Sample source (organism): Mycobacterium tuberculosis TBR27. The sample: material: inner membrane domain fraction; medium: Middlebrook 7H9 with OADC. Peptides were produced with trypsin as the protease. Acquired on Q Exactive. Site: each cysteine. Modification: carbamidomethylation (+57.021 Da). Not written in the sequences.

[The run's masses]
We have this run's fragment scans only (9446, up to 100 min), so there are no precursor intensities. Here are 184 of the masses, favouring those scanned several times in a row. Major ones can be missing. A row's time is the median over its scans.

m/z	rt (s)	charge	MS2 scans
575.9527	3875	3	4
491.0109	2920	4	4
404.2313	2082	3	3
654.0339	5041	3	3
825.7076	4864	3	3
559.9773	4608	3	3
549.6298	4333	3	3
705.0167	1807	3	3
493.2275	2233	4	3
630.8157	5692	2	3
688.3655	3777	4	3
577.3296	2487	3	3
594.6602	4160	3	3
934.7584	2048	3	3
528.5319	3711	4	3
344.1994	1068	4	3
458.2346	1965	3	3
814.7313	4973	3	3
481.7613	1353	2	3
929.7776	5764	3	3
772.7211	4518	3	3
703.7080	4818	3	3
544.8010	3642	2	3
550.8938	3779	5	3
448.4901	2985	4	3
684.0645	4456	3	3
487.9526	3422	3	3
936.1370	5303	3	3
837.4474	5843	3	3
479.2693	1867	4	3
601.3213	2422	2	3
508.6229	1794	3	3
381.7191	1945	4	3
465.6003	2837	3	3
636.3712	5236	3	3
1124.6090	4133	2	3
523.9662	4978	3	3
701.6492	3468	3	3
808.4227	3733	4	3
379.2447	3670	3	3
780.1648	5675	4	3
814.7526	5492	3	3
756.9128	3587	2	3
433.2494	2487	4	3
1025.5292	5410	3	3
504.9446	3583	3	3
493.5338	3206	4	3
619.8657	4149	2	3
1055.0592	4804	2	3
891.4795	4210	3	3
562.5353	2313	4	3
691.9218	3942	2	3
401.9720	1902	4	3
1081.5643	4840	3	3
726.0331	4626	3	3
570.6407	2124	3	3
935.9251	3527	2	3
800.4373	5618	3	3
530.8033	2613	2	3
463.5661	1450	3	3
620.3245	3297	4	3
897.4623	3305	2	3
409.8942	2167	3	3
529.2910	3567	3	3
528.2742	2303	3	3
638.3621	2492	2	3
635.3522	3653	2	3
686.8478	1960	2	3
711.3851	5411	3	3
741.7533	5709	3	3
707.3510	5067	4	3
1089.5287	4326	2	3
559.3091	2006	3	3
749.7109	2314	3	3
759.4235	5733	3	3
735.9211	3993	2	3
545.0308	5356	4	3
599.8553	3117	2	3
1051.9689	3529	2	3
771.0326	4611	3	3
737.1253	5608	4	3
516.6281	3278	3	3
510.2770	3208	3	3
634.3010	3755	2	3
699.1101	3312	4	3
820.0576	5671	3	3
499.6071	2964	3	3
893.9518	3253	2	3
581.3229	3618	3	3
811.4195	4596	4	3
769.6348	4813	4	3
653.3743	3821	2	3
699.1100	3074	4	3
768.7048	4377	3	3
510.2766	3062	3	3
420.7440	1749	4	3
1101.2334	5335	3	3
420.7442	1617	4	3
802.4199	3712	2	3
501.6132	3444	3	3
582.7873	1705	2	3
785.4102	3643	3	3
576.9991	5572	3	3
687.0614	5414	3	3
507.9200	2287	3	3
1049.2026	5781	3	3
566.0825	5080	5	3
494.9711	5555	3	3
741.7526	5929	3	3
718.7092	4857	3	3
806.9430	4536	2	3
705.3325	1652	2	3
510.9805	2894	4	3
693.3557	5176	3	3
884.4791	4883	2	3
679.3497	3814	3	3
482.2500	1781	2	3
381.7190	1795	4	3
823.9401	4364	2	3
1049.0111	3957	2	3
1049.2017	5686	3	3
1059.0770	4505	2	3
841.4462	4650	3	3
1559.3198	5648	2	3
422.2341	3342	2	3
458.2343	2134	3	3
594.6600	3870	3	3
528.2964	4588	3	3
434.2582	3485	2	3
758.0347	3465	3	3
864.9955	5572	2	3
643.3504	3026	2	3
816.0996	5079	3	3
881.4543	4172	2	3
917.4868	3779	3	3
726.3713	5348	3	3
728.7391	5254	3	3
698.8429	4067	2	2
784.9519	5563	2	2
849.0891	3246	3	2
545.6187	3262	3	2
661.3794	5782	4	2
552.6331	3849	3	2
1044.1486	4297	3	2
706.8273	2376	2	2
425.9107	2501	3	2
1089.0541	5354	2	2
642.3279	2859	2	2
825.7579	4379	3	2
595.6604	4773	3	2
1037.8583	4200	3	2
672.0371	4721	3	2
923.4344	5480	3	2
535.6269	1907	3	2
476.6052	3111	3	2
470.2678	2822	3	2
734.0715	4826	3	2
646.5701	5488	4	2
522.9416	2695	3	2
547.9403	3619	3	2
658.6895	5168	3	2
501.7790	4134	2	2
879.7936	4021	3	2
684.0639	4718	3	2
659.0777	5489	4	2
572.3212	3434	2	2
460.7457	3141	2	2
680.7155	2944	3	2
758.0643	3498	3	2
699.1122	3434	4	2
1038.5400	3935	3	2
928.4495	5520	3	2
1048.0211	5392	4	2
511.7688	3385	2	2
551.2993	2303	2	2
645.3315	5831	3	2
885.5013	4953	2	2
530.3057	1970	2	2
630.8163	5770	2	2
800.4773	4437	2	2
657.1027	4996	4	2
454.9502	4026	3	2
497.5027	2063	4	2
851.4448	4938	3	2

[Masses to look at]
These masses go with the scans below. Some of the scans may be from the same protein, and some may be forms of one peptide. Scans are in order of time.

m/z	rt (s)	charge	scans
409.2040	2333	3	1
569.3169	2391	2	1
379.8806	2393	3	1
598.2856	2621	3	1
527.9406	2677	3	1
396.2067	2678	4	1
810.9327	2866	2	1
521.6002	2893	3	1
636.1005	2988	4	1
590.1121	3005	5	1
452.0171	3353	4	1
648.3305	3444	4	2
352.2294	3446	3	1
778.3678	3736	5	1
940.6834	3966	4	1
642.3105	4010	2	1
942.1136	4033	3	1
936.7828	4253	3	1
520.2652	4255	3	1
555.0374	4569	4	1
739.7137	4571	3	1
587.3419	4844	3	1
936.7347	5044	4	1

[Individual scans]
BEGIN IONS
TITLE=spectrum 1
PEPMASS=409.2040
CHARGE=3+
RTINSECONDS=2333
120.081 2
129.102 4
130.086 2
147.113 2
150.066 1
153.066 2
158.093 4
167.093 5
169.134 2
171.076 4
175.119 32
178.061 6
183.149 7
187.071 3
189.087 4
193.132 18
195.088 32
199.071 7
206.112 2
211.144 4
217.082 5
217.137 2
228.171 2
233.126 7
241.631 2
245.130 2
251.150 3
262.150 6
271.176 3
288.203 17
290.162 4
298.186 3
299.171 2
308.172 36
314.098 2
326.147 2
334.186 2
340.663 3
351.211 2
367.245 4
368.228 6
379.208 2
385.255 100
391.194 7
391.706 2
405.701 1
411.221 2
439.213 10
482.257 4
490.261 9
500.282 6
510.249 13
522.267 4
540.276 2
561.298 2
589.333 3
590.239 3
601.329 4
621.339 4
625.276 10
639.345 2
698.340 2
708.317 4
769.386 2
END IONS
Best candidate: GHLMADTDPLR [confident, 99%]
Assigned peaks: 385.255 -> y3 | 308.172 -> b3 | 195.088 -> b2 | 175.119 -> y1 | 193.132 -> y3^2 | 288.203 -> y2 | 510.249 -> b5 | 439.213 -> b4 | 625.276 -> b6 | 199.071 -> internal-DT-18 | 183.149 -> internal-PL-28 | 500.282 -> y4 | 368.228 -> y3-17 | 217.082 -> internal-DT | 167.093 -> a2 | 367.245 -> y3-18 | 211.144 -> internal-PL | 482.257 -> a5 | 290.162 -> b3-18 | 601.329 -> y5 | 158.093 -> y1-17 | 708.317 -> b7-18 | 189.087 -> internal-DT-28 | 187.071 -> internal-AD | 271.176 -> y2-17 | 251.150 -> internal-HL | 245.130 -> internal-LM | 411.221 -> a4 | 698.340 -> y6-18 | 217.137 -> internal-LM-28 | 769.386 -> y7-18

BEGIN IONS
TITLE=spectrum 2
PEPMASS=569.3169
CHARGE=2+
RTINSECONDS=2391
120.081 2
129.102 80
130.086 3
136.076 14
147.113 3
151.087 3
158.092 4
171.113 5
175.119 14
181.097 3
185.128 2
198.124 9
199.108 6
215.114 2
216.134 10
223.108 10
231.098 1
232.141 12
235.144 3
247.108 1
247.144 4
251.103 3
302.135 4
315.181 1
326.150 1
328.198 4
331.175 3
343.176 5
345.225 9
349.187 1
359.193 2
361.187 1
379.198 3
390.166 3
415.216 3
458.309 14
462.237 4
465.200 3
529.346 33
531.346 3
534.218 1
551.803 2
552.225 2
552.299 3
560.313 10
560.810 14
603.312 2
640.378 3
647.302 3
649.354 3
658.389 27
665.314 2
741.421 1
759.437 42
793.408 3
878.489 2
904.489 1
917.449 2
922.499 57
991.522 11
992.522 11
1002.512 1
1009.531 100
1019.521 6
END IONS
Best candidate: KSYTEALIGR [confident, 99%]
Assigned peaks: 1009.531 -> y9 | 922.499 -> y8 | 759.437 -> y7 | 529.346 -> y5 | 658.389 -> y6 | 136.076 -> Imm-Y | 458.309 -> y4 | 175.119 -> y1 | 232.141 -> y2 | 992.522 -> y9-18 isotope | 991.522 -> y9-18 | 216.134 -> b2 | 223.108 -> internal-SY-28 | 560.313 -> prec-18^2 | 345.225 -> y3 | 198.124 -> b2-18 | 199.108 -> b2-17 | 171.113 -> internal-IG | 462.237 -> b4-18 | 328.198 -> y3-17 | 302.135 -> internal-TEA | 158.092 -> y1-17 | 465.200 -> internal-YTEA | 379.198 -> b3 | 415.216 -> internal-TEAL | 251.103 -> internal-SY | 793.408 -> b7 | 640.378 -> y6-18 | 185.128 -> internal-AL | 215.114 -> y2-17 | 361.187 -> b3-18 | 904.489 -> y8-18 | 231.098 -> internal-TE | 741.421 -> y7-18

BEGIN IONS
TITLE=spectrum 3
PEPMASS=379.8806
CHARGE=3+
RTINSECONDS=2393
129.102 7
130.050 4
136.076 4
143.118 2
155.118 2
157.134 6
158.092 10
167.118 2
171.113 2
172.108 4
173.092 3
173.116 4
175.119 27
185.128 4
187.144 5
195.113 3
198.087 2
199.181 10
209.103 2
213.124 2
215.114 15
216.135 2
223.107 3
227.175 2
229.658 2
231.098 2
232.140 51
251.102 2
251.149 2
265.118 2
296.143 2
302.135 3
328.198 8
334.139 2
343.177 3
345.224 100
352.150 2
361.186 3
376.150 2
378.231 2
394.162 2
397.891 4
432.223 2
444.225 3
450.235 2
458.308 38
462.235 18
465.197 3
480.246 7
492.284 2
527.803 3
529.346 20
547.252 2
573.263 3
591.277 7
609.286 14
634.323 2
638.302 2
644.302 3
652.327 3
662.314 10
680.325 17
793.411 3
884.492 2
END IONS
The same neutral mass as scan 2, in a different charge state and at about the same time. Recurring here: that scan's b2, b7, y1, y2, y3, y4 and y5.
Best candidate: KSYTEALIGR [confident, 99%]
Assigned peaks: 345.224 -> y3 | 232.140 -> y2 | 458.308 -> y4 | 175.119 -> y1 | 529.346 -> y5 | 462.235 -> b4-18 | 680.325 -> b6 | 215.114 -> y2-17 | 609.286 -> b5 | 662.314 -> b6-18 | 158.092 -> y1-17 | 199.181 -> internal-LI-28 | 328.198 -> y3-17 | 480.246 -> b4 | 591.277 -> b5-18 | 157.134 -> internal-AL-28 | 136.076 -> Imm-Y | 185.128 -> internal-AL | 173.116 -> y3^2 | 361.186 -> b3-18 | 652.327 -> a6 | 223.107 -> internal-SY-28 | 793.411 -> b7 | 302.135 -> internal-TEA | 465.197 -> internal-YTEA | 216.135 -> b2 | 229.658 -> y4^2 | 334.139 -> internal-SYT-18 | 171.113 -> internal-IG | 227.175 -> internal-LI | 352.150 -> internal-SYT | 394.162 -> internal-YTE | 376.150 -> internal-YTE-18 | 265.118 -> internal-YT | 251.102 -> internal-SY | 143.118 -> internal-IG-28 | 231.098 -> internal-TE | 296.143 -> b5-18^2

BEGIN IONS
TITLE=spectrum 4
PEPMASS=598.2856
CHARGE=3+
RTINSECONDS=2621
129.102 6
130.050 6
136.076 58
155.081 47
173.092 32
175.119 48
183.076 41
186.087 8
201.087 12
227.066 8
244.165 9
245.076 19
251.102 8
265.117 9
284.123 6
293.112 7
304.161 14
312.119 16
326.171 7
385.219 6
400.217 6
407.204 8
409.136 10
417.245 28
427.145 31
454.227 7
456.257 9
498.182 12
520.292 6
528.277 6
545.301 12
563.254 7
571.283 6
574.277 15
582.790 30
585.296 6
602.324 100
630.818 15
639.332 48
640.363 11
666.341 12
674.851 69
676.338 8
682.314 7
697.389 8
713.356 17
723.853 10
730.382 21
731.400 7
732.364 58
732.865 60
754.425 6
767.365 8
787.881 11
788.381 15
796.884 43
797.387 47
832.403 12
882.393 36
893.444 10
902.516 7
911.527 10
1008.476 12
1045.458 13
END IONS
Best candidate: EAEDALRDYQGQLER [confident, 99%]
Assigned peaks: 602.324 -> y5 | 674.851 -> y11^2 | 732.865 -> y12^2 isotope | 136.076 -> Imm-Y | 732.364 -> y12^2 | 639.332 -> y10^2 | 175.119 -> y1 | 797.387 -> y13^2 isotope | 796.884 -> y13^2 | 183.076 -> b2-18 | 882.393 -> b8-18 | 173.092 -> a2 | 427.145 -> b4-18 | 582.790 -> y9^2 | 417.245 -> y3 | 730.382 -> y6 | 245.076 -> internal-ED | 713.356 -> y6-17 | 312.119 -> b3-18 | 788.381 -> y13-18^2 isotope | 574.277 -> y9-17^2 | 630.818 -> y10-17^2 | 304.161 -> y2 | 1045.458 -> b9-18 | 545.301 -> y4 | 201.087 -> b2 | 1008.476 -> y8 | 832.403 -> y14^2 | 498.182 -> b5-18 | 666.341 -> y11-17^2 | 787.881 -> y13-18^2 | 893.444 -> y7 | 723.853 -> y12-17^2 | 456.257 -> internal-DALR | 767.365 -> b7-18 | 227.066 -> internal-ED-18 | 186.087 -> internal-QG | 563.254 -> internal-RDYQ | 400.217 -> y3-17 | 585.296 -> y5-17 | 528.277 -> y4-17 | 385.219 -> internal-LRD

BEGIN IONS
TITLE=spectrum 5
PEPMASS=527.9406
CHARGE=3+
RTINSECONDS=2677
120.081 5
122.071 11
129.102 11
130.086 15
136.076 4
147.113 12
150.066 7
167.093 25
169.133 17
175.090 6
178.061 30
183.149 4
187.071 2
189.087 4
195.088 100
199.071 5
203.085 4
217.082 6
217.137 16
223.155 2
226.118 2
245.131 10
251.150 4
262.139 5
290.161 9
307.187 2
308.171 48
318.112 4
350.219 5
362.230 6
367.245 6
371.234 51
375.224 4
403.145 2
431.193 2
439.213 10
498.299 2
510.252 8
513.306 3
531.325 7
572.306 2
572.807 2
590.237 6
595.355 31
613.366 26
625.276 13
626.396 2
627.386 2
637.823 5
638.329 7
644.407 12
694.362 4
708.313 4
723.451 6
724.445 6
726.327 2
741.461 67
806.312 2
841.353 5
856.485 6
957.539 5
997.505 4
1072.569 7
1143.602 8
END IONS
Relative to scan 1, this peptide measures about 356.21 Da heavier. Shared peaks include that scan's b2, b3, b4, b5 and b6. Moved by the same mass, divided by the ion's charge: scan 1's y1 to 531.325 (y4 here), y2 to 644.407 (y5 here), y3 to 741.461 (y6 here), y3^2 to 371.234 (y6^2 here), y4 to 856.485 (y7 here).
Best candidate: GHLMADTDPLRLDK [confident, 99%]
Assigned peaks: 195.088 -> b2 | 741.461 -> y6 | 371.234 -> y6^2 | 308.171 -> b3 | 595.355 -> internal-PLRLD | 167.093 -> a2 | 217.137 -> internal-LM-28 | 130.086 -> y1-17 | 625.276 -> b6 | 644.407 -> y5 | 147.113 -> y1 | 129.102 -> y1-18 | 245.131 -> internal-LM | 439.213 -> b4 | 290.161 -> b3-18 | 510.252 -> b5 | 1143.602 -> y10 | 531.325 -> y4 | 1072.569 -> y9 | 638.329 -> y11^2 isotope | 724.445 -> y6-17 | 723.451 -> y6-18 | 856.485 -> y7 | 175.090 -> internal-MA-28 | 362.230 -> y6-18^2 | 217.082 -> internal-DT | 367.245 -> internal-PLR | 841.353 -> b8 | 957.539 -> y8 | 199.071 -> internal-DT-18 | 262.139 -> y2 | 637.823 -> y11^2 | 203.085 -> internal-MA | 694.362 -> y12^2 | 708.313 -> b7-18 | 318.112 -> internal-MAD | 375.224 -> y3 | 251.150 -> internal-HL | 189.087 -> internal-DT-28 | 187.071 -> internal-AD | 223.155 -> internal-HL-28 | 572.807 -> y10^2 isotope | 627.386 -> y5-17 | 626.396 -> y5-18 | 403.145 -> internal-ADTD | 726.327 -> b7 | 498.299 -> internal-LRLD | 431.193 -> internal-LMAD | 572.306 -> y10^2

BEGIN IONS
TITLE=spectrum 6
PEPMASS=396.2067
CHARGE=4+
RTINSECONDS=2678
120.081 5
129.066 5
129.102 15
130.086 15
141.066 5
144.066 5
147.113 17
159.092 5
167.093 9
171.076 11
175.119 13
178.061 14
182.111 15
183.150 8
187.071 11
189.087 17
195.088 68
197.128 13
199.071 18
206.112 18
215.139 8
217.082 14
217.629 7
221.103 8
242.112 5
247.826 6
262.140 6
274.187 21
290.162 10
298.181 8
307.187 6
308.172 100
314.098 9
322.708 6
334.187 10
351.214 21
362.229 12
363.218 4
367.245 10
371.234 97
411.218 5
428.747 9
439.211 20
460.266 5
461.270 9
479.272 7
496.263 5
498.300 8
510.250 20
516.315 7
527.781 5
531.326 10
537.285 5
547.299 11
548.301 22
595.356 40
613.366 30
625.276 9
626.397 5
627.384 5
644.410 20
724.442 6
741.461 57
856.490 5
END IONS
Same neutral mass as scan 5, in a different charge state and at about the same time. Recurring here: scan 5's b6, y1, y2, y4, y5, y6, y6^2 and y7.
Best candidate: GHLMADTDPLRLDK [confident, 99%]
Assigned peaks: 308.172 -> b3 | 371.234 -> y6^2 | 195.088 -> b2 | 741.461 -> y6 | 595.356 -> internal-PLRLD | 439.211 -> b4 | 510.250 -> b5 | 644.410 -> y5 | 199.071 -> internal-DT-18 | 189.087 -> internal-DT-28 | 147.113 -> y1 | 129.102 -> y1-18 | 130.086 -> y1-17 | 217.082 -> internal-DT | 362.229 -> y6-18^2 | 187.071 -> internal-AD | 531.326 -> y4 | 367.245 -> internal-PLR | 290.162 -> b3-18 | 428.747 -> y7^2 | 167.093 -> a2 | 625.276 -> b6 | 498.300 -> internal-LRLD | 479.272 -> y8^2 | 724.442 -> y6-17 | 262.140 -> y2 | 247.826 -> y6^3 | 322.708 -> y5^2 | 626.397 -> y5-18 | 856.490 -> y7 | 527.781 -> y9-18^2 | 411.218 -> a4 | 627.384 -> y5-17

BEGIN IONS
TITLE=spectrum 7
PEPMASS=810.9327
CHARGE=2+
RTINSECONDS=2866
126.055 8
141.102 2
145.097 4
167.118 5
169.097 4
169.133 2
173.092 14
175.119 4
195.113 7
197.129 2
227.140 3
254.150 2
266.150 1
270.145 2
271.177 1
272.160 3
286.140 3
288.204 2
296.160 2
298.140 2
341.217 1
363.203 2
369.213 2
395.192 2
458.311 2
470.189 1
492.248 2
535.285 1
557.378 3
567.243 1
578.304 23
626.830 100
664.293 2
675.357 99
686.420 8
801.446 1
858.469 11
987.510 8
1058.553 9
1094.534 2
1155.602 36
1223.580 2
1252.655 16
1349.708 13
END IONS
Best candidate: TAVPPPAEGDEVAVLR [confident, 99%]
Assigned peaks: 626.830 -> y12^2 | 675.357 -> y13^2 | 1155.602 -> y11 | 578.304 -> y11^2 | 1252.655 -> y12 | 173.092 -> b2 | 1349.708 -> y13 | 858.469 -> y8 | 1058.553 -> y10 | 686.420 -> y6 | 987.510 -> y9 | 195.113 -> internal-PP | 167.118 -> internal-PP-28 | 145.097 -> a2 | 175.119 -> y1 | 169.097 -> internal-PA | 272.160 -> b3 | 557.378 -> y5 | 458.311 -> y4 | 141.102 -> internal-PA-28 | 492.248 -> internal-PPPAE | 298.140 -> internal-PAE | 254.150 -> b3-18 | 395.192 -> internal-PPAE | 363.203 -> internal-PPPA | 288.204 -> y2 | 197.129 -> internal-VP | 169.133 -> internal-VP-28 | 369.213 -> b4 | 801.446 -> y7 | 470.189 -> internal-PAEGD | 271.177 -> y2-17 | 266.150 -> internal-PPA | 567.243 -> internal-PPAEGD | 341.217 -> a4

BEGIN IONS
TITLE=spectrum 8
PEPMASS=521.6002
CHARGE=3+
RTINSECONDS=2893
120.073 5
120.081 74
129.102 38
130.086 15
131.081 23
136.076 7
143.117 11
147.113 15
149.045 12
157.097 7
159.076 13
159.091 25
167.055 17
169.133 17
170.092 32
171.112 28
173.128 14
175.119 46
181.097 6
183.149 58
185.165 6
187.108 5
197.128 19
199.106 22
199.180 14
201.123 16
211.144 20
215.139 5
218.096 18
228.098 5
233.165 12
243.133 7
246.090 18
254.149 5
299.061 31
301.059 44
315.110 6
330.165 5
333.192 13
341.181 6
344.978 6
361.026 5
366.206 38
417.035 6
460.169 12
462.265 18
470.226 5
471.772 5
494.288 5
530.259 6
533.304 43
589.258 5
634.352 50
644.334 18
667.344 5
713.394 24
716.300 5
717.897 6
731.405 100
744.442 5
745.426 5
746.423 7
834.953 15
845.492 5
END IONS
Best candidate: NMSASLEVPTATSVR [probable, 90%]
Assigned peaks: 731.405 -> y7 | 634.352 -> y6 | 175.119 -> y1 | 533.304 -> y5 | 366.206 -> y7^2 | 713.394 -> y7-18 | 218.096 -> a2 | 246.090 -> b2 | 462.265 -> y4 | 315.110 -> b3-18 | 330.165 -> internal-SLE

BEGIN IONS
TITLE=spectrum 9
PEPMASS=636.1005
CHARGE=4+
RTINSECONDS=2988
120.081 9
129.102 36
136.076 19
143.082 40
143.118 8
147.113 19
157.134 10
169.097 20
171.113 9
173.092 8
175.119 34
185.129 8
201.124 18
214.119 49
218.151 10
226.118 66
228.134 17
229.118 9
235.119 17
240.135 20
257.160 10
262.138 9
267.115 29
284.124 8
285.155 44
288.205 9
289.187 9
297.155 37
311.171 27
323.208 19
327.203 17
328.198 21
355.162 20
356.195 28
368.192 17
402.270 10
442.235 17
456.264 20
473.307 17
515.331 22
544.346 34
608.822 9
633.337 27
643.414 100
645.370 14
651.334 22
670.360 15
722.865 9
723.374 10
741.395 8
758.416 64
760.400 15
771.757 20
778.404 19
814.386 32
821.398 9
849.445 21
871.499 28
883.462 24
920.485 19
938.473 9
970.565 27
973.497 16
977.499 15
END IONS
Best candidate: AAAAAPQAPPKPADTAAAGNGVVAALAAK [probable, 90%]
Assigned peaks: 643.414 -> y7 | 214.119 -> b3 | 285.155 -> b4 | 143.082 -> b2 | 297.155 -> internal-APQ | 129.102 -> y1-18 | 544.346 -> y6 | 356.195 -> b5 | 311.171 -> internal-AAAP | 970.565 -> y11 | 328.198 -> a5 | 240.135 -> internal-AAP | 323.208 -> internal-PPK | 147.113 -> y1 | 201.124 -> y2-17 | 327.203 -> internal-GVVA | 368.192 -> internal-AAPQ | 473.307 -> y5 | 257.160 -> a4 | 402.270 -> y4 | 218.151 -> y2 | 289.187 -> y3 | 284.124 -> internal-PAD

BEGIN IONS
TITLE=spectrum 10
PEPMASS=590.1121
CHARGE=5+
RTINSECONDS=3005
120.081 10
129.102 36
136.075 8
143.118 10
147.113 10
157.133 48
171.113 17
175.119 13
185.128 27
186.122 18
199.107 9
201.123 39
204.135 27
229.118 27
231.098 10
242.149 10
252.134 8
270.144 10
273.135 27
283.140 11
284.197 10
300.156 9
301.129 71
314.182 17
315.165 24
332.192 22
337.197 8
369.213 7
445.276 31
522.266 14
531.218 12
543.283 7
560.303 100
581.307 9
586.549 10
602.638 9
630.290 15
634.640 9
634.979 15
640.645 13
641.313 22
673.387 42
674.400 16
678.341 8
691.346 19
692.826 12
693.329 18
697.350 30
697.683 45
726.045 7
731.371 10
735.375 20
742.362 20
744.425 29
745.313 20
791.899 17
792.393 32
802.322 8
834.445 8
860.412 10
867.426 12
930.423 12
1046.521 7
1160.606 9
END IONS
Best candidate: HYTEVDGKPTAVTPAHTNLGLAIDLQGK [confident, 99%]
Assigned peaks: 560.303 -> y5 | 301.129 -> b2 | 157.133 -> internal-LA-28 | 697.683 -> b20^3 isotope | 673.387 -> y6 | 201.123 -> internal-VT | 129.102 -> y1-18 | 445.276 -> y4 | 697.350 -> b20^3 | 744.425 -> y7 | 185.128 -> internal-LA | 204.135 -> y2 | 229.118 -> internal-EV | 273.135 -> a2 | 315.165 -> y3-17 | 641.313 -> b12-17^2 | 332.192 -> y3 | 745.313 -> b6 | 691.346 -> b13-18^2 | 186.122 -> y2-18 | 171.113 -> internal-AV | 314.182 -> y3-18 | 674.400 -> y6 isotope | 630.290 -> b5 | 640.645 -> b18^3 | 930.423 -> b8 | 531.218 -> b4 | 242.149 -> internal-LQ | 270.144 -> internal-PTA | 147.113 -> y1 | 284.197 -> internal-LGL | 231.098 -> internal-TE | 143.118 -> internal-AV-28 | 199.107 -> internal-PT | 300.156 -> internal-AID | 602.638 -> b17^3 | 337.197 -> y6^2 | 136.075 -> Imm-Y | 252.134 -> internal-PTA-18 | 678.341 -> b19^3 | 543.283 -> y5-17 | 369.213 -> internal-PTAV

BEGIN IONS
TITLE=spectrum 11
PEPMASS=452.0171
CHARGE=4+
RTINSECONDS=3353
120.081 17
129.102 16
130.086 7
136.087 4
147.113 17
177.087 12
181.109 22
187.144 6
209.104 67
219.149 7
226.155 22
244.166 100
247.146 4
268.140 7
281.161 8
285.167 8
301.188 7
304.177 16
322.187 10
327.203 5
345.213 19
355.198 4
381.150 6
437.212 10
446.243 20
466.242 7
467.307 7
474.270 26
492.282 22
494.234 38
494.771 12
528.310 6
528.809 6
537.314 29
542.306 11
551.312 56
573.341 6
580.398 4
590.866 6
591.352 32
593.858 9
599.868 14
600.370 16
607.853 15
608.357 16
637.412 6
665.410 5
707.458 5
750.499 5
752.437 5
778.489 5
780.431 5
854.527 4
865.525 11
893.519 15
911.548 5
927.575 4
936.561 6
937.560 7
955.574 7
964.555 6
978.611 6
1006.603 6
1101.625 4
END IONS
Best candidate: HALDGIQRPLIVFTPK [confident, 99%]
Assigned peaks: 244.166 -> y2 | 209.104 -> b2 | 551.312 -> b10^2 | 494.234 -> b5 | 591.352 -> y5 | 474.270 -> y4-18 | 492.282 -> y4 | 181.109 -> a2 | 226.155 -> y2-18 | 446.243 -> b8^2 | 345.213 -> y3 | 147.113 -> y1 | 120.081 -> Imm-F | 608.357 -> b11^2 isotope | 304.177 -> b3-18 | 129.102 -> y1-18 | 600.370 -> y10^2 isotope | 607.853 -> b11^2 | 599.868 -> y10^2 | 494.771 -> b9^2 | 542.306 -> b10-18^2 | 437.212 -> b4 | 322.187 -> b3 | 285.167 -> internal-QR | 130.086 -> y1-17 | 219.149 -> internal-VF-28 | 466.242 -> a5 | 573.341 -> y5-18 | 590.866 -> y10-18^2 | 327.203 -> y3-18 | 247.146 -> internal-VF | 1101.625 -> b10

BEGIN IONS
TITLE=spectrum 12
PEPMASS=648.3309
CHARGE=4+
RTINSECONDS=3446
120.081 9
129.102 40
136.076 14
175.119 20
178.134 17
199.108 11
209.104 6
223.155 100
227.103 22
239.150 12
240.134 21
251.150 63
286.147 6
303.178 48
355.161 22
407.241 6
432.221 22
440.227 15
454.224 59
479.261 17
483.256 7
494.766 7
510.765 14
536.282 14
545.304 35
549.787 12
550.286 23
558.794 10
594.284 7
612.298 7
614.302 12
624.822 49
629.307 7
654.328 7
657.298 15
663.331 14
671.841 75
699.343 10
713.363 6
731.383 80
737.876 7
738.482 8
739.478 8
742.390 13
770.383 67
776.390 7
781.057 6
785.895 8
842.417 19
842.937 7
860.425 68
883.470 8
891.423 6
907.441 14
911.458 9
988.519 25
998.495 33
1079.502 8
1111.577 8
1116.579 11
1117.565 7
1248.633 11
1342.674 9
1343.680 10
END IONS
Best candidate: HIGVEYAHILDPEQKEWLEQR [confident, 99%]
Assigned peaks: 223.155 -> a2 | 731.383 -> y5 | 671.841 -> y10^2 | 860.425 -> y6 | 770.383 -> b7 | 251.150 -> b2 | 454.224 -> b8^2 | 624.822 -> b11^2 | 303.178 -> y2 | 545.304 -> y4 | 988.519 -> y7 | 355.161 -> internal-PEQ | 432.221 -> y3 | 227.103 -> internal-PE | 175.119 -> y1 | 479.261 -> internal-HILD | 536.282 -> b5 | 136.076 -> Imm-Y | 907.441 -> b8 | 663.331 -> y10-17^2 | 510.765 -> b9^2 | 742.390 -> a7 | 549.787 -> y8-18^2 | 199.108 -> internal-PE-28 | 1116.579 -> y8 | 1248.633 -> b11 | 1343.680 -> y10 isotope | 699.343 -> b6 | 558.794 -> y8^2 | 1342.674 -> y10 | 785.895 -> y12^2 | 737.876 -> b13^2 | 483.256 -> internal-PEQK | 1117.565 -> y8 isotope | 494.766 -> y7^2 | 612.298 -> internal-PEQKE | 286.147 -> y2-17 | 209.104 -> internal-AH | 407.241 -> b4

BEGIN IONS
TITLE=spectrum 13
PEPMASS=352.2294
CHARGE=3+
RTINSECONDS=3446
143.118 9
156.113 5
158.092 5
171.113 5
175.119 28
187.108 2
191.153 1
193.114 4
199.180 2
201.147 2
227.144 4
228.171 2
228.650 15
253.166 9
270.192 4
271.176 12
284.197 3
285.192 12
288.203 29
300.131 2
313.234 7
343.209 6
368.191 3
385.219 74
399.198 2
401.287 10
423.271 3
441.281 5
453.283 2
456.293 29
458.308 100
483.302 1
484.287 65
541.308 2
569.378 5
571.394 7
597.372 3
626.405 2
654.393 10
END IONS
Best candidate: LRDVLGLLR [confident, 99%]
Assigned peaks: 458.308 -> y4 | 385.219 -> b3 | 484.287 -> b4 | 456.293 -> a4 | 288.203 -> y2 | 175.119 -> y1 | 271.176 -> y2-17 | 401.287 -> y3 | 654.393 -> b6 | 143.118 -> internal-LG-28 | 253.166 -> b2-17 | 571.394 -> y5 | 171.113 -> internal-LG | 441.281 -> y4-17 | 158.092 -> y1-17 | 569.378 -> a5 | 270.192 -> b2 | 193.114 -> b3^2 | 368.191 -> b3-17 | 284.197 -> internal-LGL | 597.372 -> b5 | 626.405 -> a6 | 201.147 -> y3^2

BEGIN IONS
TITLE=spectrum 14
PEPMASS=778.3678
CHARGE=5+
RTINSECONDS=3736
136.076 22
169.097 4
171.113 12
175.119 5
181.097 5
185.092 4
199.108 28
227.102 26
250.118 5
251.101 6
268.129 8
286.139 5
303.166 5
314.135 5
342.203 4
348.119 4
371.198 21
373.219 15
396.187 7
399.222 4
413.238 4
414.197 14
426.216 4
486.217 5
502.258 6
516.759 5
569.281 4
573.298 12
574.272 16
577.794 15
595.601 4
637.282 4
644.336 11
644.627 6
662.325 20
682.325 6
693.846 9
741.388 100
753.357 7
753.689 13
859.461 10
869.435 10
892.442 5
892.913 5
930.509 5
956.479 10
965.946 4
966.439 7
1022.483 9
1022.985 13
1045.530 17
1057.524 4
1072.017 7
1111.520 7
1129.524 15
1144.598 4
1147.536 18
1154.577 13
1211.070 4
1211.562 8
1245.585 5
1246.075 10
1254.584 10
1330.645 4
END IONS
Best candidate: KFRDDPSSVDPSWHEFLVDYSPEPTSQPAAEPTR [confident, 99%]
Assigned peaks: 741.388 -> y7 | 199.108 -> internal-PT | 227.102 -> internal-PE | 136.076 -> Imm-Y | 371.198 -> y7^2 | 662.325 -> b5 | 1147.536 -> b10 | 574.272 -> b10^2 | 1129.524 -> b19^2 | 373.219 -> y3 | 577.794 -> y11^2 | 414.197 -> internal-PTSQ | 753.689 -> b19^3 isotope | 1022.985 -> b17^2 isotope | 1154.577 -> y11 | 171.113 -> internal-PT-28 | 573.298 -> y5 | 644.336 -> y6 | 956.479 -> y9 | 1254.584 -> b21^2 | 1022.483 -> b17^2 | 1211.562 -> b20^2 isotope | 268.129 -> internal-PTS-18 | 1072.017 -> b18^2 | 753.357 -> b19^3 | 966.439 -> b16^2 isotope | 251.101 -> internal-YS | 502.258 -> y4 | 682.325 -> y13-17^2 | 286.139 -> internal-PTS | 486.217 -> internal-PSSVD | 181.097 -> internal-PT-18 | 314.135 -> internal-SPE | 516.759 -> b9^2 | 175.119 -> y1 | 169.097 -> internal-PA | 185.092 -> internal-PS | 1057.524 -> y10 | 1211.070 -> b20^2 | 965.946 -> b16^2 | 569.281 -> y11-17^2

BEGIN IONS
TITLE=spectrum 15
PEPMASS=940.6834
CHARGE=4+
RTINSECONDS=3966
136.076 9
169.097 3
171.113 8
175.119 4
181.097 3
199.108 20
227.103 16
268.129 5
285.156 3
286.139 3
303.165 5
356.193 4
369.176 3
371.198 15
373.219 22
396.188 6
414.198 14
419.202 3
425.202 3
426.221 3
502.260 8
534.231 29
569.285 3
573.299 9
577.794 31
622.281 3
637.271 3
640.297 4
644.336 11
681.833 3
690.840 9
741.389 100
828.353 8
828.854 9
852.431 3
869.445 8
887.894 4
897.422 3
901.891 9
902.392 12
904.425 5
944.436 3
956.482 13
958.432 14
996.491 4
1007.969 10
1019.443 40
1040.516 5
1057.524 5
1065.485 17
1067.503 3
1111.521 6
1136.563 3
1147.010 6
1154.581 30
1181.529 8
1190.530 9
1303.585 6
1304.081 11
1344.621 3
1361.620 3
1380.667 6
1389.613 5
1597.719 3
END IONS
Relative to scan 14, the neutral mass is about 128.10 Da lighter. Recurring here: that scan's y5, y6, y7, y7^2, y9, y10, y11 and y11^2. Moved by the same mass, divided by the ion's charge: scan 14's b5 to 534.231 (b4 here), b10 to 1019.443 (b9 here), b16^2 to 901.891 (b15^2 here), b17^2 to 958.432 (b16^2 here), b18^2 to 1007.969 (b17^2 here).
Best candidate: FRDDPSSVDPSWHEFLVDYSPEPTSQPAAEPTR [confident, 99%]
Assigned peaks: 741.389 -> y7 | 1019.443 -> b9 | 577.794 -> y11^2 | 1154.581 -> y11 | 534.231 -> b4 | 373.219 -> y3 | 199.108 -> internal-PT | 1065.485 -> b18^2 | 227.103 -> internal-PE | 371.198 -> y7^2 | 958.432 -> b16^2 | 414.198 -> internal-PTSQ | 956.482 -> y9 | 902.392 -> b15^2 isotope | 1304.081 -> b22^2 isotope | 644.336 -> y6 | 1007.969 -> b17^2 | 828.854 -> b14^2 isotope | 573.299 -> y5 | 1190.530 -> b20^2 | 901.891 -> b15^2 | 690.840 -> y13^2 | 136.076 -> Imm-Y | 869.445 -> y8 | 502.260 -> y4 | 1181.529 -> b20-18^2 | 828.353 -> b14^2 | 171.113 -> internal-PT-28 | 1147.010 -> b19^2 | 1303.585 -> b22^2 | 1380.667 -> y13 | 268.129 -> internal-PTS-18 | 1057.524 -> y10 | 1389.613 -> b12 | 175.119 -> y1 | 640.297 -> internal-PEPTSQ | 356.193 -> y3-17 | 369.176 -> internal-PAAE | 286.139 -> internal-PTS | 1361.620 -> a12 | 681.833 -> y13-18^2 | 1136.563 -> y11-18 | 169.097 -> internal-PA | 419.202 -> b3 | 181.097 -> internal-PT-18 | 569.285 -> y11-17^2 | 426.221 -> y8-18^2 | 637.271 -> internal-PSWHE | 425.202 -> internal-PEPT

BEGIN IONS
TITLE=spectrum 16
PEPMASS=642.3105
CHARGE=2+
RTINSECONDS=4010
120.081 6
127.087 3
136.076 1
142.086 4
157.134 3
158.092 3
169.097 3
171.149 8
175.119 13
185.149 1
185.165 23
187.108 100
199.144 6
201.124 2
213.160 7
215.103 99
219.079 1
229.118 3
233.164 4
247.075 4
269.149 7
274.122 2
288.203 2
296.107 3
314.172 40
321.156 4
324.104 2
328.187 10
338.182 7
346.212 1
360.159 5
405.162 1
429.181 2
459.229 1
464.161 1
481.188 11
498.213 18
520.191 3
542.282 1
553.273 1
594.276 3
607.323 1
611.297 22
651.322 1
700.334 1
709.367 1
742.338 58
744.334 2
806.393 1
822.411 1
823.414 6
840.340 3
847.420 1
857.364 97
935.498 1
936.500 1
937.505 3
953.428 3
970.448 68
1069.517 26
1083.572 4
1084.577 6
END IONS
Best candidate: DVVIDMLCYR [confident, 99%]
Assigned peaks: 187.108 -> a2 | 215.103 -> b2 | 857.364 -> y6 | 970.448 -> y7 | 742.338 -> y5 | 314.172 -> b3 | 1069.517 -> y8 | 185.165 -> internal-VI-28 | 611.297 -> y4 | 498.213 -> y3 | 175.119 -> y1 | 481.188 -> y3-17 | 328.187 -> internal-VID | 213.160 -> internal-VI | 338.182 -> y2 | 360.159 -> internal-IDM | 247.075 -> internal-DM | 321.156 -> y2-17 | 229.118 -> internal-ID | 594.276 -> y4-17 | 296.107 -> internal-CY-28 | 158.092 -> y1-17 | 953.428 -> y7-17 | 840.340 -> y6-17 | 520.191 -> internal-DMLC | 274.122 -> internal-LC | 201.124 -> internal-ID-28 | 324.104 -> internal-CY | 136.076 -> Imm-Y | 405.162 -> internal-MLC | 219.079 -> internal-DM-28 | 542.282 -> b5 | 459.229 -> internal-VIDM
Looks chimeric with: VVFINTGFLDR (2+, m/z 640.85): 199.144 -> b2 | 346.212 -> b3 | 607.323 -> y5 | 822.411 -> y7 | 935.498 -> y8

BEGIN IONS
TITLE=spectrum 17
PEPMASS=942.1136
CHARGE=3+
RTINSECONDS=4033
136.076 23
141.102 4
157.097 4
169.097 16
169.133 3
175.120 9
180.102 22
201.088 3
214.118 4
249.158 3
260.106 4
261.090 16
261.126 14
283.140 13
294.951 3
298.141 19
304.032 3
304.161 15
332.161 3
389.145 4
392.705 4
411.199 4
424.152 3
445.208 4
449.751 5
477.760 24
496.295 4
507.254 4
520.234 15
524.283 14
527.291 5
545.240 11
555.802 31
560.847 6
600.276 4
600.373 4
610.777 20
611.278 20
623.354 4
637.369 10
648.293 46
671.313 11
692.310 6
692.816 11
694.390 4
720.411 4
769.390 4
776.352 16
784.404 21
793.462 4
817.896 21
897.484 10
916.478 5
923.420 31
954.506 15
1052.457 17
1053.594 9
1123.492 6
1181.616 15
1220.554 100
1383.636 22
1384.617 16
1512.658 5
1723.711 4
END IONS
Best candidate: LM(+15.99)PGQGAIIGVGAMEYPAEFQGASEER [confident, 99%]
Assigned peaks: 1220.554 -> y11 | 648.293 -> y6 | 923.420 -> y8 | 136.076 -> Imm-Y | 784.404 -> b8 | 611.278 -> y11^2 isotope | 610.777 -> y11^2 | 298.141 -> internal-PAE | 1052.457 -> y9 | 169.097 -> internal-PA | 261.090 -> internal-ME | 776.352 -> y7 | 520.234 -> y4 | 954.506 -> b10 | 304.161 -> y2 | 261.126 -> b2 | 524.283 -> internal-PGQGAI | 283.140 -> internal-PGQ | 671.313 -> b7 | 897.484 -> b9 | 175.120 -> y1 | 1123.492 -> y10 | 692.310 -> y12^2 | 1512.658 -> y13 | 600.276 -> b6 | 445.208 -> internal-PAEF | 720.411 -> b8-64 | 214.118 -> internal-GVG | 389.145 -> internal-GAME | 411.199 -> internal-PGQGA | 141.102 -> internal-PA-28 | 157.097 -> internal-GV | 260.106 -> internal-GAM | 332.161 -> internal-YPA | 424.152 -> internal-MEY | 201.088 -> internal-AE

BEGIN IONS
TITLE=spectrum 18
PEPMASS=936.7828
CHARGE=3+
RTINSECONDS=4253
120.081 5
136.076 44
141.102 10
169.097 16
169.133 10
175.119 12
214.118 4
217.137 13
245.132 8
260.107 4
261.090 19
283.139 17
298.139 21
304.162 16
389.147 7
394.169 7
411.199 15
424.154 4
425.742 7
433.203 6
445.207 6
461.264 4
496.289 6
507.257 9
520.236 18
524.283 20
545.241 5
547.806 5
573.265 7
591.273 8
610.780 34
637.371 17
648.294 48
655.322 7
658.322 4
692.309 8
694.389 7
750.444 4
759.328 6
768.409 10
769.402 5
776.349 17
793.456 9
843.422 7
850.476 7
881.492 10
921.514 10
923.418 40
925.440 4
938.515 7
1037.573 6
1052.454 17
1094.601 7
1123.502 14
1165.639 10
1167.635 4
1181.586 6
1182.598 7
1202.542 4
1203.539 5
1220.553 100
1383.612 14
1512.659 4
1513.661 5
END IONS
Compared with scan 17, the neutral mass is about 15.99 Da lighter. Recurring here: that scan's y7, y8, y9, y10, y11, y11^2, y12^2 and y13. Shifted by that mass: scan 17's b2 to 245.132, b7 to 655.322, b8 to 768.409, b9 to 881.492, b10 to 938.515.
Best candidate: LMPGQGAIIGVGAMEYPAEFQGASEER [confident, 99%]
Assigned peaks: 1220.553 -> y11 | 648.294 -> y6 | 136.076 -> Imm-Y | 923.418 -> y8 | 610.780 -> y11^2 | 298.139 -> internal-PAE | 524.283 -> internal-PGQGAI | 261.090 -> internal-ME | 520.236 -> y4 | 776.349 -> y7 | 1052.454 -> y9 | 283.139 -> internal-PGQ | 304.162 -> y2 | 169.097 -> internal-PA | 411.199 -> internal-PGQGA | 1123.502 -> y10 | 1383.612 -> y12 | 217.137 -> a2 | 175.119 -> y1 | 1165.639 -> b13 | 141.102 -> internal-PA-28 | 768.409 -> b8 | 881.492 -> b9 | 692.309 -> y12^2 | 245.132 -> b2 | 591.273 -> y5 | 655.322 -> b7 | 389.147 -> internal-GAME | 938.515 -> b10 | 573.265 -> y5-18 | 1094.601 -> b12 | 1037.573 -> b11 | 433.203 -> y3 | 445.207 -> internal-PAEF | 759.328 -> y7-17 | 1203.539 -> y11-18 isotope | 769.402 -> b8 isotope | 120.081 -> Imm-F | 1513.661 -> y13 isotope | 214.118 -> internal-GVG | 424.154 -> internal-MEY | 1202.542 -> y11-18 | 1512.659 -> y13 | 260.107 -> internal-GAM

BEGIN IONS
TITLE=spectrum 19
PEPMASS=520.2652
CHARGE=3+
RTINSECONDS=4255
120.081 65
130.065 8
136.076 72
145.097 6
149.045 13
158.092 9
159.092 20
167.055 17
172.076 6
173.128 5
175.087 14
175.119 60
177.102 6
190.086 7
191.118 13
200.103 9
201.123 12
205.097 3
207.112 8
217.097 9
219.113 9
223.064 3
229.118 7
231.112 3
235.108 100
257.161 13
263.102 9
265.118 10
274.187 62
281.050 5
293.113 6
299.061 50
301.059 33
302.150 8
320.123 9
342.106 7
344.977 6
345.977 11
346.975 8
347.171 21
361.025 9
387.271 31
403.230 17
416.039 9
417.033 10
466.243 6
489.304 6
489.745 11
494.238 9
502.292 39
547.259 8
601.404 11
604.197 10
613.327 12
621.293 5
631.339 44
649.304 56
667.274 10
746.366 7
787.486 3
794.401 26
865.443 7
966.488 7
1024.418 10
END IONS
Best candidate: FAQFVTAYEDIVR [probable, 90%]
Assigned peaks: 235.108 -> internal-AY | 136.076 -> Imm-Y | 120.081 -> Imm-F | 274.187 -> y2 | 175.119 -> y1 | 631.339 -> y5 | 502.292 -> y4 | 387.271 -> y3 | 794.401 -> y6 | 347.171 -> b3 | 191.118 -> a2 | 257.161 -> y2-17 | 613.327 -> y5-18 | 201.123 -> internal-VT | 265.118 -> internal-YE-28 | 219.113 -> b2 | 200.103 -> internal-AQ | 158.092 -> y1-17 | 494.238 -> b4 | 207.112 -> internal-AY-28 | 865.443 -> y7 | 966.488 -> y8 | 229.118 -> internal-DI | 466.243 -> a4 | 293.113 -> internal-YE | 173.128 -> internal-VT-28

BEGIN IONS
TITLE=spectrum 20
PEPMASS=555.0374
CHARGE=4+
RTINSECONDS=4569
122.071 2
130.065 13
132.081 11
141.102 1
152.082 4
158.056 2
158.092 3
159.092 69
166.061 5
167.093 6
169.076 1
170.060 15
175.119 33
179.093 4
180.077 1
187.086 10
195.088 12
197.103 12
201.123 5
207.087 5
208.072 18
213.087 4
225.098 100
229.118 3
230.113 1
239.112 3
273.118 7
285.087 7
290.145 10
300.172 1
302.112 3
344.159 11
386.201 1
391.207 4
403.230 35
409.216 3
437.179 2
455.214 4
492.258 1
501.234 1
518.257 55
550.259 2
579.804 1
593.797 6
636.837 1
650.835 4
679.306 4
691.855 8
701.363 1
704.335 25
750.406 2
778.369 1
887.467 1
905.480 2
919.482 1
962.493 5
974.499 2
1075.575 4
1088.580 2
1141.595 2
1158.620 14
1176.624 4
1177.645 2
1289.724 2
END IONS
Best candidate: SHPDLEVLTHGLTLWDLDR [confident, 99%]
Assigned peaks: 225.098 -> b2 | 159.092 -> Imm-W | 518.257 -> y4 | 403.230 -> y3 | 175.119 -> y1 | 704.335 -> y5 | 197.103 -> a2 | 195.088 -> internal-HG | 344.159 -> y5-17^2 | 290.145 -> y2 | 691.855 -> b13-18^2 | 273.118 -> y2-17 | 167.093 -> internal-HG-28 | 593.797 -> b11^2 | 201.123 -> internal-DL-28 | 207.087 -> b2-18 | 679.306 -> b6 | 213.087 -> internal-PD | 455.214 -> internal-PDLE | 158.092 -> y1-17 | 229.118 -> internal-DL | 409.216 -> y6^2 | 302.112 -> internal-WD | 239.112 -> internal-TH | 974.499 -> b9-18 | 437.179 -> b4 | 550.259 -> b5 | 1088.580 -> y9 | 778.369 -> b7 | 386.201 -> y3-17 | 300.172 -> internal-LW | 501.234 -> y4-17

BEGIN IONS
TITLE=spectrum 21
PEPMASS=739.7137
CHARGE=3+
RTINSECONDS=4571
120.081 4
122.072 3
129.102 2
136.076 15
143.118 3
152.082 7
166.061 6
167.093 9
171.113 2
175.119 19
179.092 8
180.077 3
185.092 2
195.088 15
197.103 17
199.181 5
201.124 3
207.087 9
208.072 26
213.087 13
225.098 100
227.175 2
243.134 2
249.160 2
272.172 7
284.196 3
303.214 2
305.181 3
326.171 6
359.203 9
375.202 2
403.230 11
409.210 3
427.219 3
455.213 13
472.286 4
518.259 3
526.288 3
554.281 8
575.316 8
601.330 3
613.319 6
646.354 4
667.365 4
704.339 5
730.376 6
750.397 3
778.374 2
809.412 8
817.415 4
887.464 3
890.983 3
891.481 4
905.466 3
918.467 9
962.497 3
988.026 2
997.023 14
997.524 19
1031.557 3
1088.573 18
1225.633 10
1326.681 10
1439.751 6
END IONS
The same neutral mass as scan 20, at another charge and at about the same time. The peaks in common include that scan's b2, b7, y1, y3, y4, y5, y6^2 and y9.
Best candidate: SHPDLEVLTHGLTLWDLDR [confident, 99%]
Assigned peaks: 225.098 -> b2 | 997.524 -> y17^2 isotope | 175.119 -> y1 | 1088.573 -> y9 | 197.103 -> a2 | 195.088 -> internal-HG | 997.023 -> y17^2 | 455.213 -> internal-PDLE | 213.087 -> internal-PD | 403.230 -> y3 | 1225.633 -> y10 | 1326.681 -> y11 | 918.467 -> y7 | 167.093 -> internal-HG-28 | 207.087 -> b2-18 | 554.281 -> internal-PDLEV | 326.171 -> internal-PDL | 613.319 -> y10^2 | 704.339 -> y5 | 891.481 -> y15^2 isotope | 817.415 -> y6 | 667.365 -> internal-PDLEVL | 518.259 -> y4 | 1031.557 -> y8 | 143.118 -> internal-GL-28 | 409.210 -> y6^2 | 890.983 -> y15^2 | 778.374 -> b7 | 171.113 -> internal-GL | 243.134 -> internal-LE | 988.026 -> y17-18^2 | 185.092 -> internal-PD-28

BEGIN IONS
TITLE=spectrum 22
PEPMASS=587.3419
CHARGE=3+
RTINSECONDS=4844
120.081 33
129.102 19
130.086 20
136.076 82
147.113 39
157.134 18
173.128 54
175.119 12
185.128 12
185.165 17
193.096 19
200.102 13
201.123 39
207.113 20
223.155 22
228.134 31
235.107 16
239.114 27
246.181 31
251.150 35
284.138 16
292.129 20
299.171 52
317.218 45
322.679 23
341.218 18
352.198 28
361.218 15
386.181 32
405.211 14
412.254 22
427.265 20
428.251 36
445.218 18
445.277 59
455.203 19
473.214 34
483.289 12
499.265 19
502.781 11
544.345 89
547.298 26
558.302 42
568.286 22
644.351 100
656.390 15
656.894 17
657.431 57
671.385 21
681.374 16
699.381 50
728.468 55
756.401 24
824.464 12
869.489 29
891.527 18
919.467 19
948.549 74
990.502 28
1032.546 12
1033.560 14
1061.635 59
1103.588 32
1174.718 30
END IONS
Best candidate: ISFTHLLGYALVQAVK [confident, 99%]
Assigned peaks: 544.345 -> y5 | 136.076 -> Imm-Y | 948.549 -> y9 | 445.277 -> y4 | 1061.635 -> y10 | 657.431 -> y6 | 728.468 -> y7 | 173.128 -> a2 | 299.171 -> internal-VQA | 699.381 -> b6 | 317.218 -> y3 | 201.123 -> b2 | 147.113 -> y1 | 428.251 -> y4-17 | 251.150 -> internal-HL | 473.214 -> internal-SFTH | 120.081 -> Imm-F | 386.181 -> internal-FTH | 1103.588 -> b10 | 228.134 -> internal-VQ | 246.181 -> y2 | 1174.718 -> y11 | 869.489 -> b8 | 352.198 -> internal-THL | 239.114 -> internal-TH | 412.254 -> internal-ALVQ | 223.155 -> internal-HL-28 | 568.286 -> b5-18 | 671.385 -> a6 | 427.265 -> y4-18 | 207.113 -> internal-SF-28 | 130.086 -> y1-17 | 292.129 -> internal-GYA | 129.102 -> y1-18 | 499.265 -> internal-FTHL | 341.218 -> internal-LVQ | 891.527 -> y8 | 157.134 -> internal-AL-28 | 656.894 -> y12^2 isotope | 681.374 -> b6-18 | 235.107 -> internal-SF | 656.390 -> y12^2 | 405.211 -> internal-LGYA | 1033.560 -> b9 isotope | 200.102 -> internal-QA | 185.128 -> internal-AL | 1032.546 -> b9

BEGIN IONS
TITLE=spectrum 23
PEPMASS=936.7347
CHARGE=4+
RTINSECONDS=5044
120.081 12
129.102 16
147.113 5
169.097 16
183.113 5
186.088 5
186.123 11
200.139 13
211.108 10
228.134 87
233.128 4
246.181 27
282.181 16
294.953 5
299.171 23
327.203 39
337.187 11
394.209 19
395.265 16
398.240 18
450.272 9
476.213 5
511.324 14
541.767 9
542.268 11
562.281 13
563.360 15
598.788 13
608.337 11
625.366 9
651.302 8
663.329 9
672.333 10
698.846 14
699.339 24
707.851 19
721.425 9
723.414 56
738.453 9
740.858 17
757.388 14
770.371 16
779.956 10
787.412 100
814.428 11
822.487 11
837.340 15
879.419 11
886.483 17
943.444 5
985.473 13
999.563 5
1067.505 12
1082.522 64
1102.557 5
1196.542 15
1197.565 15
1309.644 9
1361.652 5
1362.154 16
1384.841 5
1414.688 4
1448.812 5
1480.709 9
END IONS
Best candidate: LNVLANIVGKPYSQIFTEFEGNLNPSQAHGSGDVK [confident, 99%]
Assigned peaks: 228.134 -> b2 | 1082.522 -> y11 | 327.203 -> b3 | 246.181 -> y2 | 699.339 -> y7 | 299.171 -> internal-LAN | 398.240 -> internal-NVLA | 740.858 -> y15^2 | 129.102 -> y1-18 | 770.371 -> y8 | 1197.565 -> y12 isotope | 1196.542 -> y12 | 511.324 -> b5 | 598.788 -> y12^2 | 985.473 -> y10 | 562.281 -> y6 | 200.139 -> a2 | 120.081 -> Imm-F | 1067.505 -> y20^2 | 542.268 -> y11^2 isotope | 608.337 -> b6-17 | 186.123 -> internal-GK | 211.108 -> b2-17 | 1480.709 -> y15 | 738.453 -> b7 | 625.366 -> b6 | 541.767 -> y11^2 | 1309.644 -> y13 | 721.425 -> b7-17 | 476.213 -> internal-PYSQ | 1361.652 -> y25^2 | 943.444 -> y18^2 | 186.088 -> internal-AN | 147.113 -> y1

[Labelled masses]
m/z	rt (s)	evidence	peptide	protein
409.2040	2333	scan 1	GHLMADTDPLR	kgd
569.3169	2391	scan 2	KSYTEALIGR	kgd
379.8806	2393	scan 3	KSYTEALIGR	kgd
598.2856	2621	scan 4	EAEDALRDYQGQLER	kgd
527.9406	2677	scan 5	GHLMADTDPLRLDK	kgd
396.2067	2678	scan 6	GHLMADTDPLRLDK	kgd
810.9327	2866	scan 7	TAVPPPAEGDEVAVLR	kgd
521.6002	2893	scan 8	NMSASLEVPTATSVR	kgd
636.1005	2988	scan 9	AAAAAPQAPPKPADTAAAGNGVVAALAAK	kgd
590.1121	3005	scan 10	HYTEVDGKPTAVTPAHTNLGLAIDLQGK	kgd
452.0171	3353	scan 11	HALDGIQRPLIVFTPK	kgd
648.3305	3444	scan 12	HIGVEYAHILDPEQKEWLEQR	kgd
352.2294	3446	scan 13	LRDVLGLLR	kgd
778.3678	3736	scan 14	KFRDDPSSVDPSWHEFLVDYSPEPTSQPAAEPTR	kgd
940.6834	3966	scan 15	FRDDPSSVDPSWHEFLVDYSPEPTSQPAAEPTR	kgd
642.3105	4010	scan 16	DVVIDMLCYR	kgd
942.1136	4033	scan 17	LM(+15.99)PGQGAIIGVGAMEYPAEFQGASEER	kgd
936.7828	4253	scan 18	LMPGQGAIIGVGAMEYPAEFQGASEER	kgd
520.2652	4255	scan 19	FAQFVTAYEDIVR	kgd
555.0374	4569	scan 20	SHPDLEVLTHGLTLWDLDR	kgd
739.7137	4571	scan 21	SHPDLEVLTHGLTLWDLDR	kgd
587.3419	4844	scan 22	ISFTHLLGYALVQAVK	kgd
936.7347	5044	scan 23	LNVLANIVGKPYSQIFTEFEGNLNPSQAHGSGDVK	kgd

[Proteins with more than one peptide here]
- Scans 1, 2, 3, 4, 5, 6, 7, 8, 9, 10, 11, 12, 13, 14, 15, 16, 17, 18, 19, 20, 21, 22 and 23: 19 peptides of Multifunctional 2-oxoglutarate metabolism enzyme (kgd, P9WIS5). These scans cover residues 21-54, 64-108, 117-131, 157-172, 180-207, 226-238, 272-298, 383-396, 401-419, 434-442, 448-468, 545-579, 738-747, 776-785, 792-806 and 1059-1074 of its 1231 residues.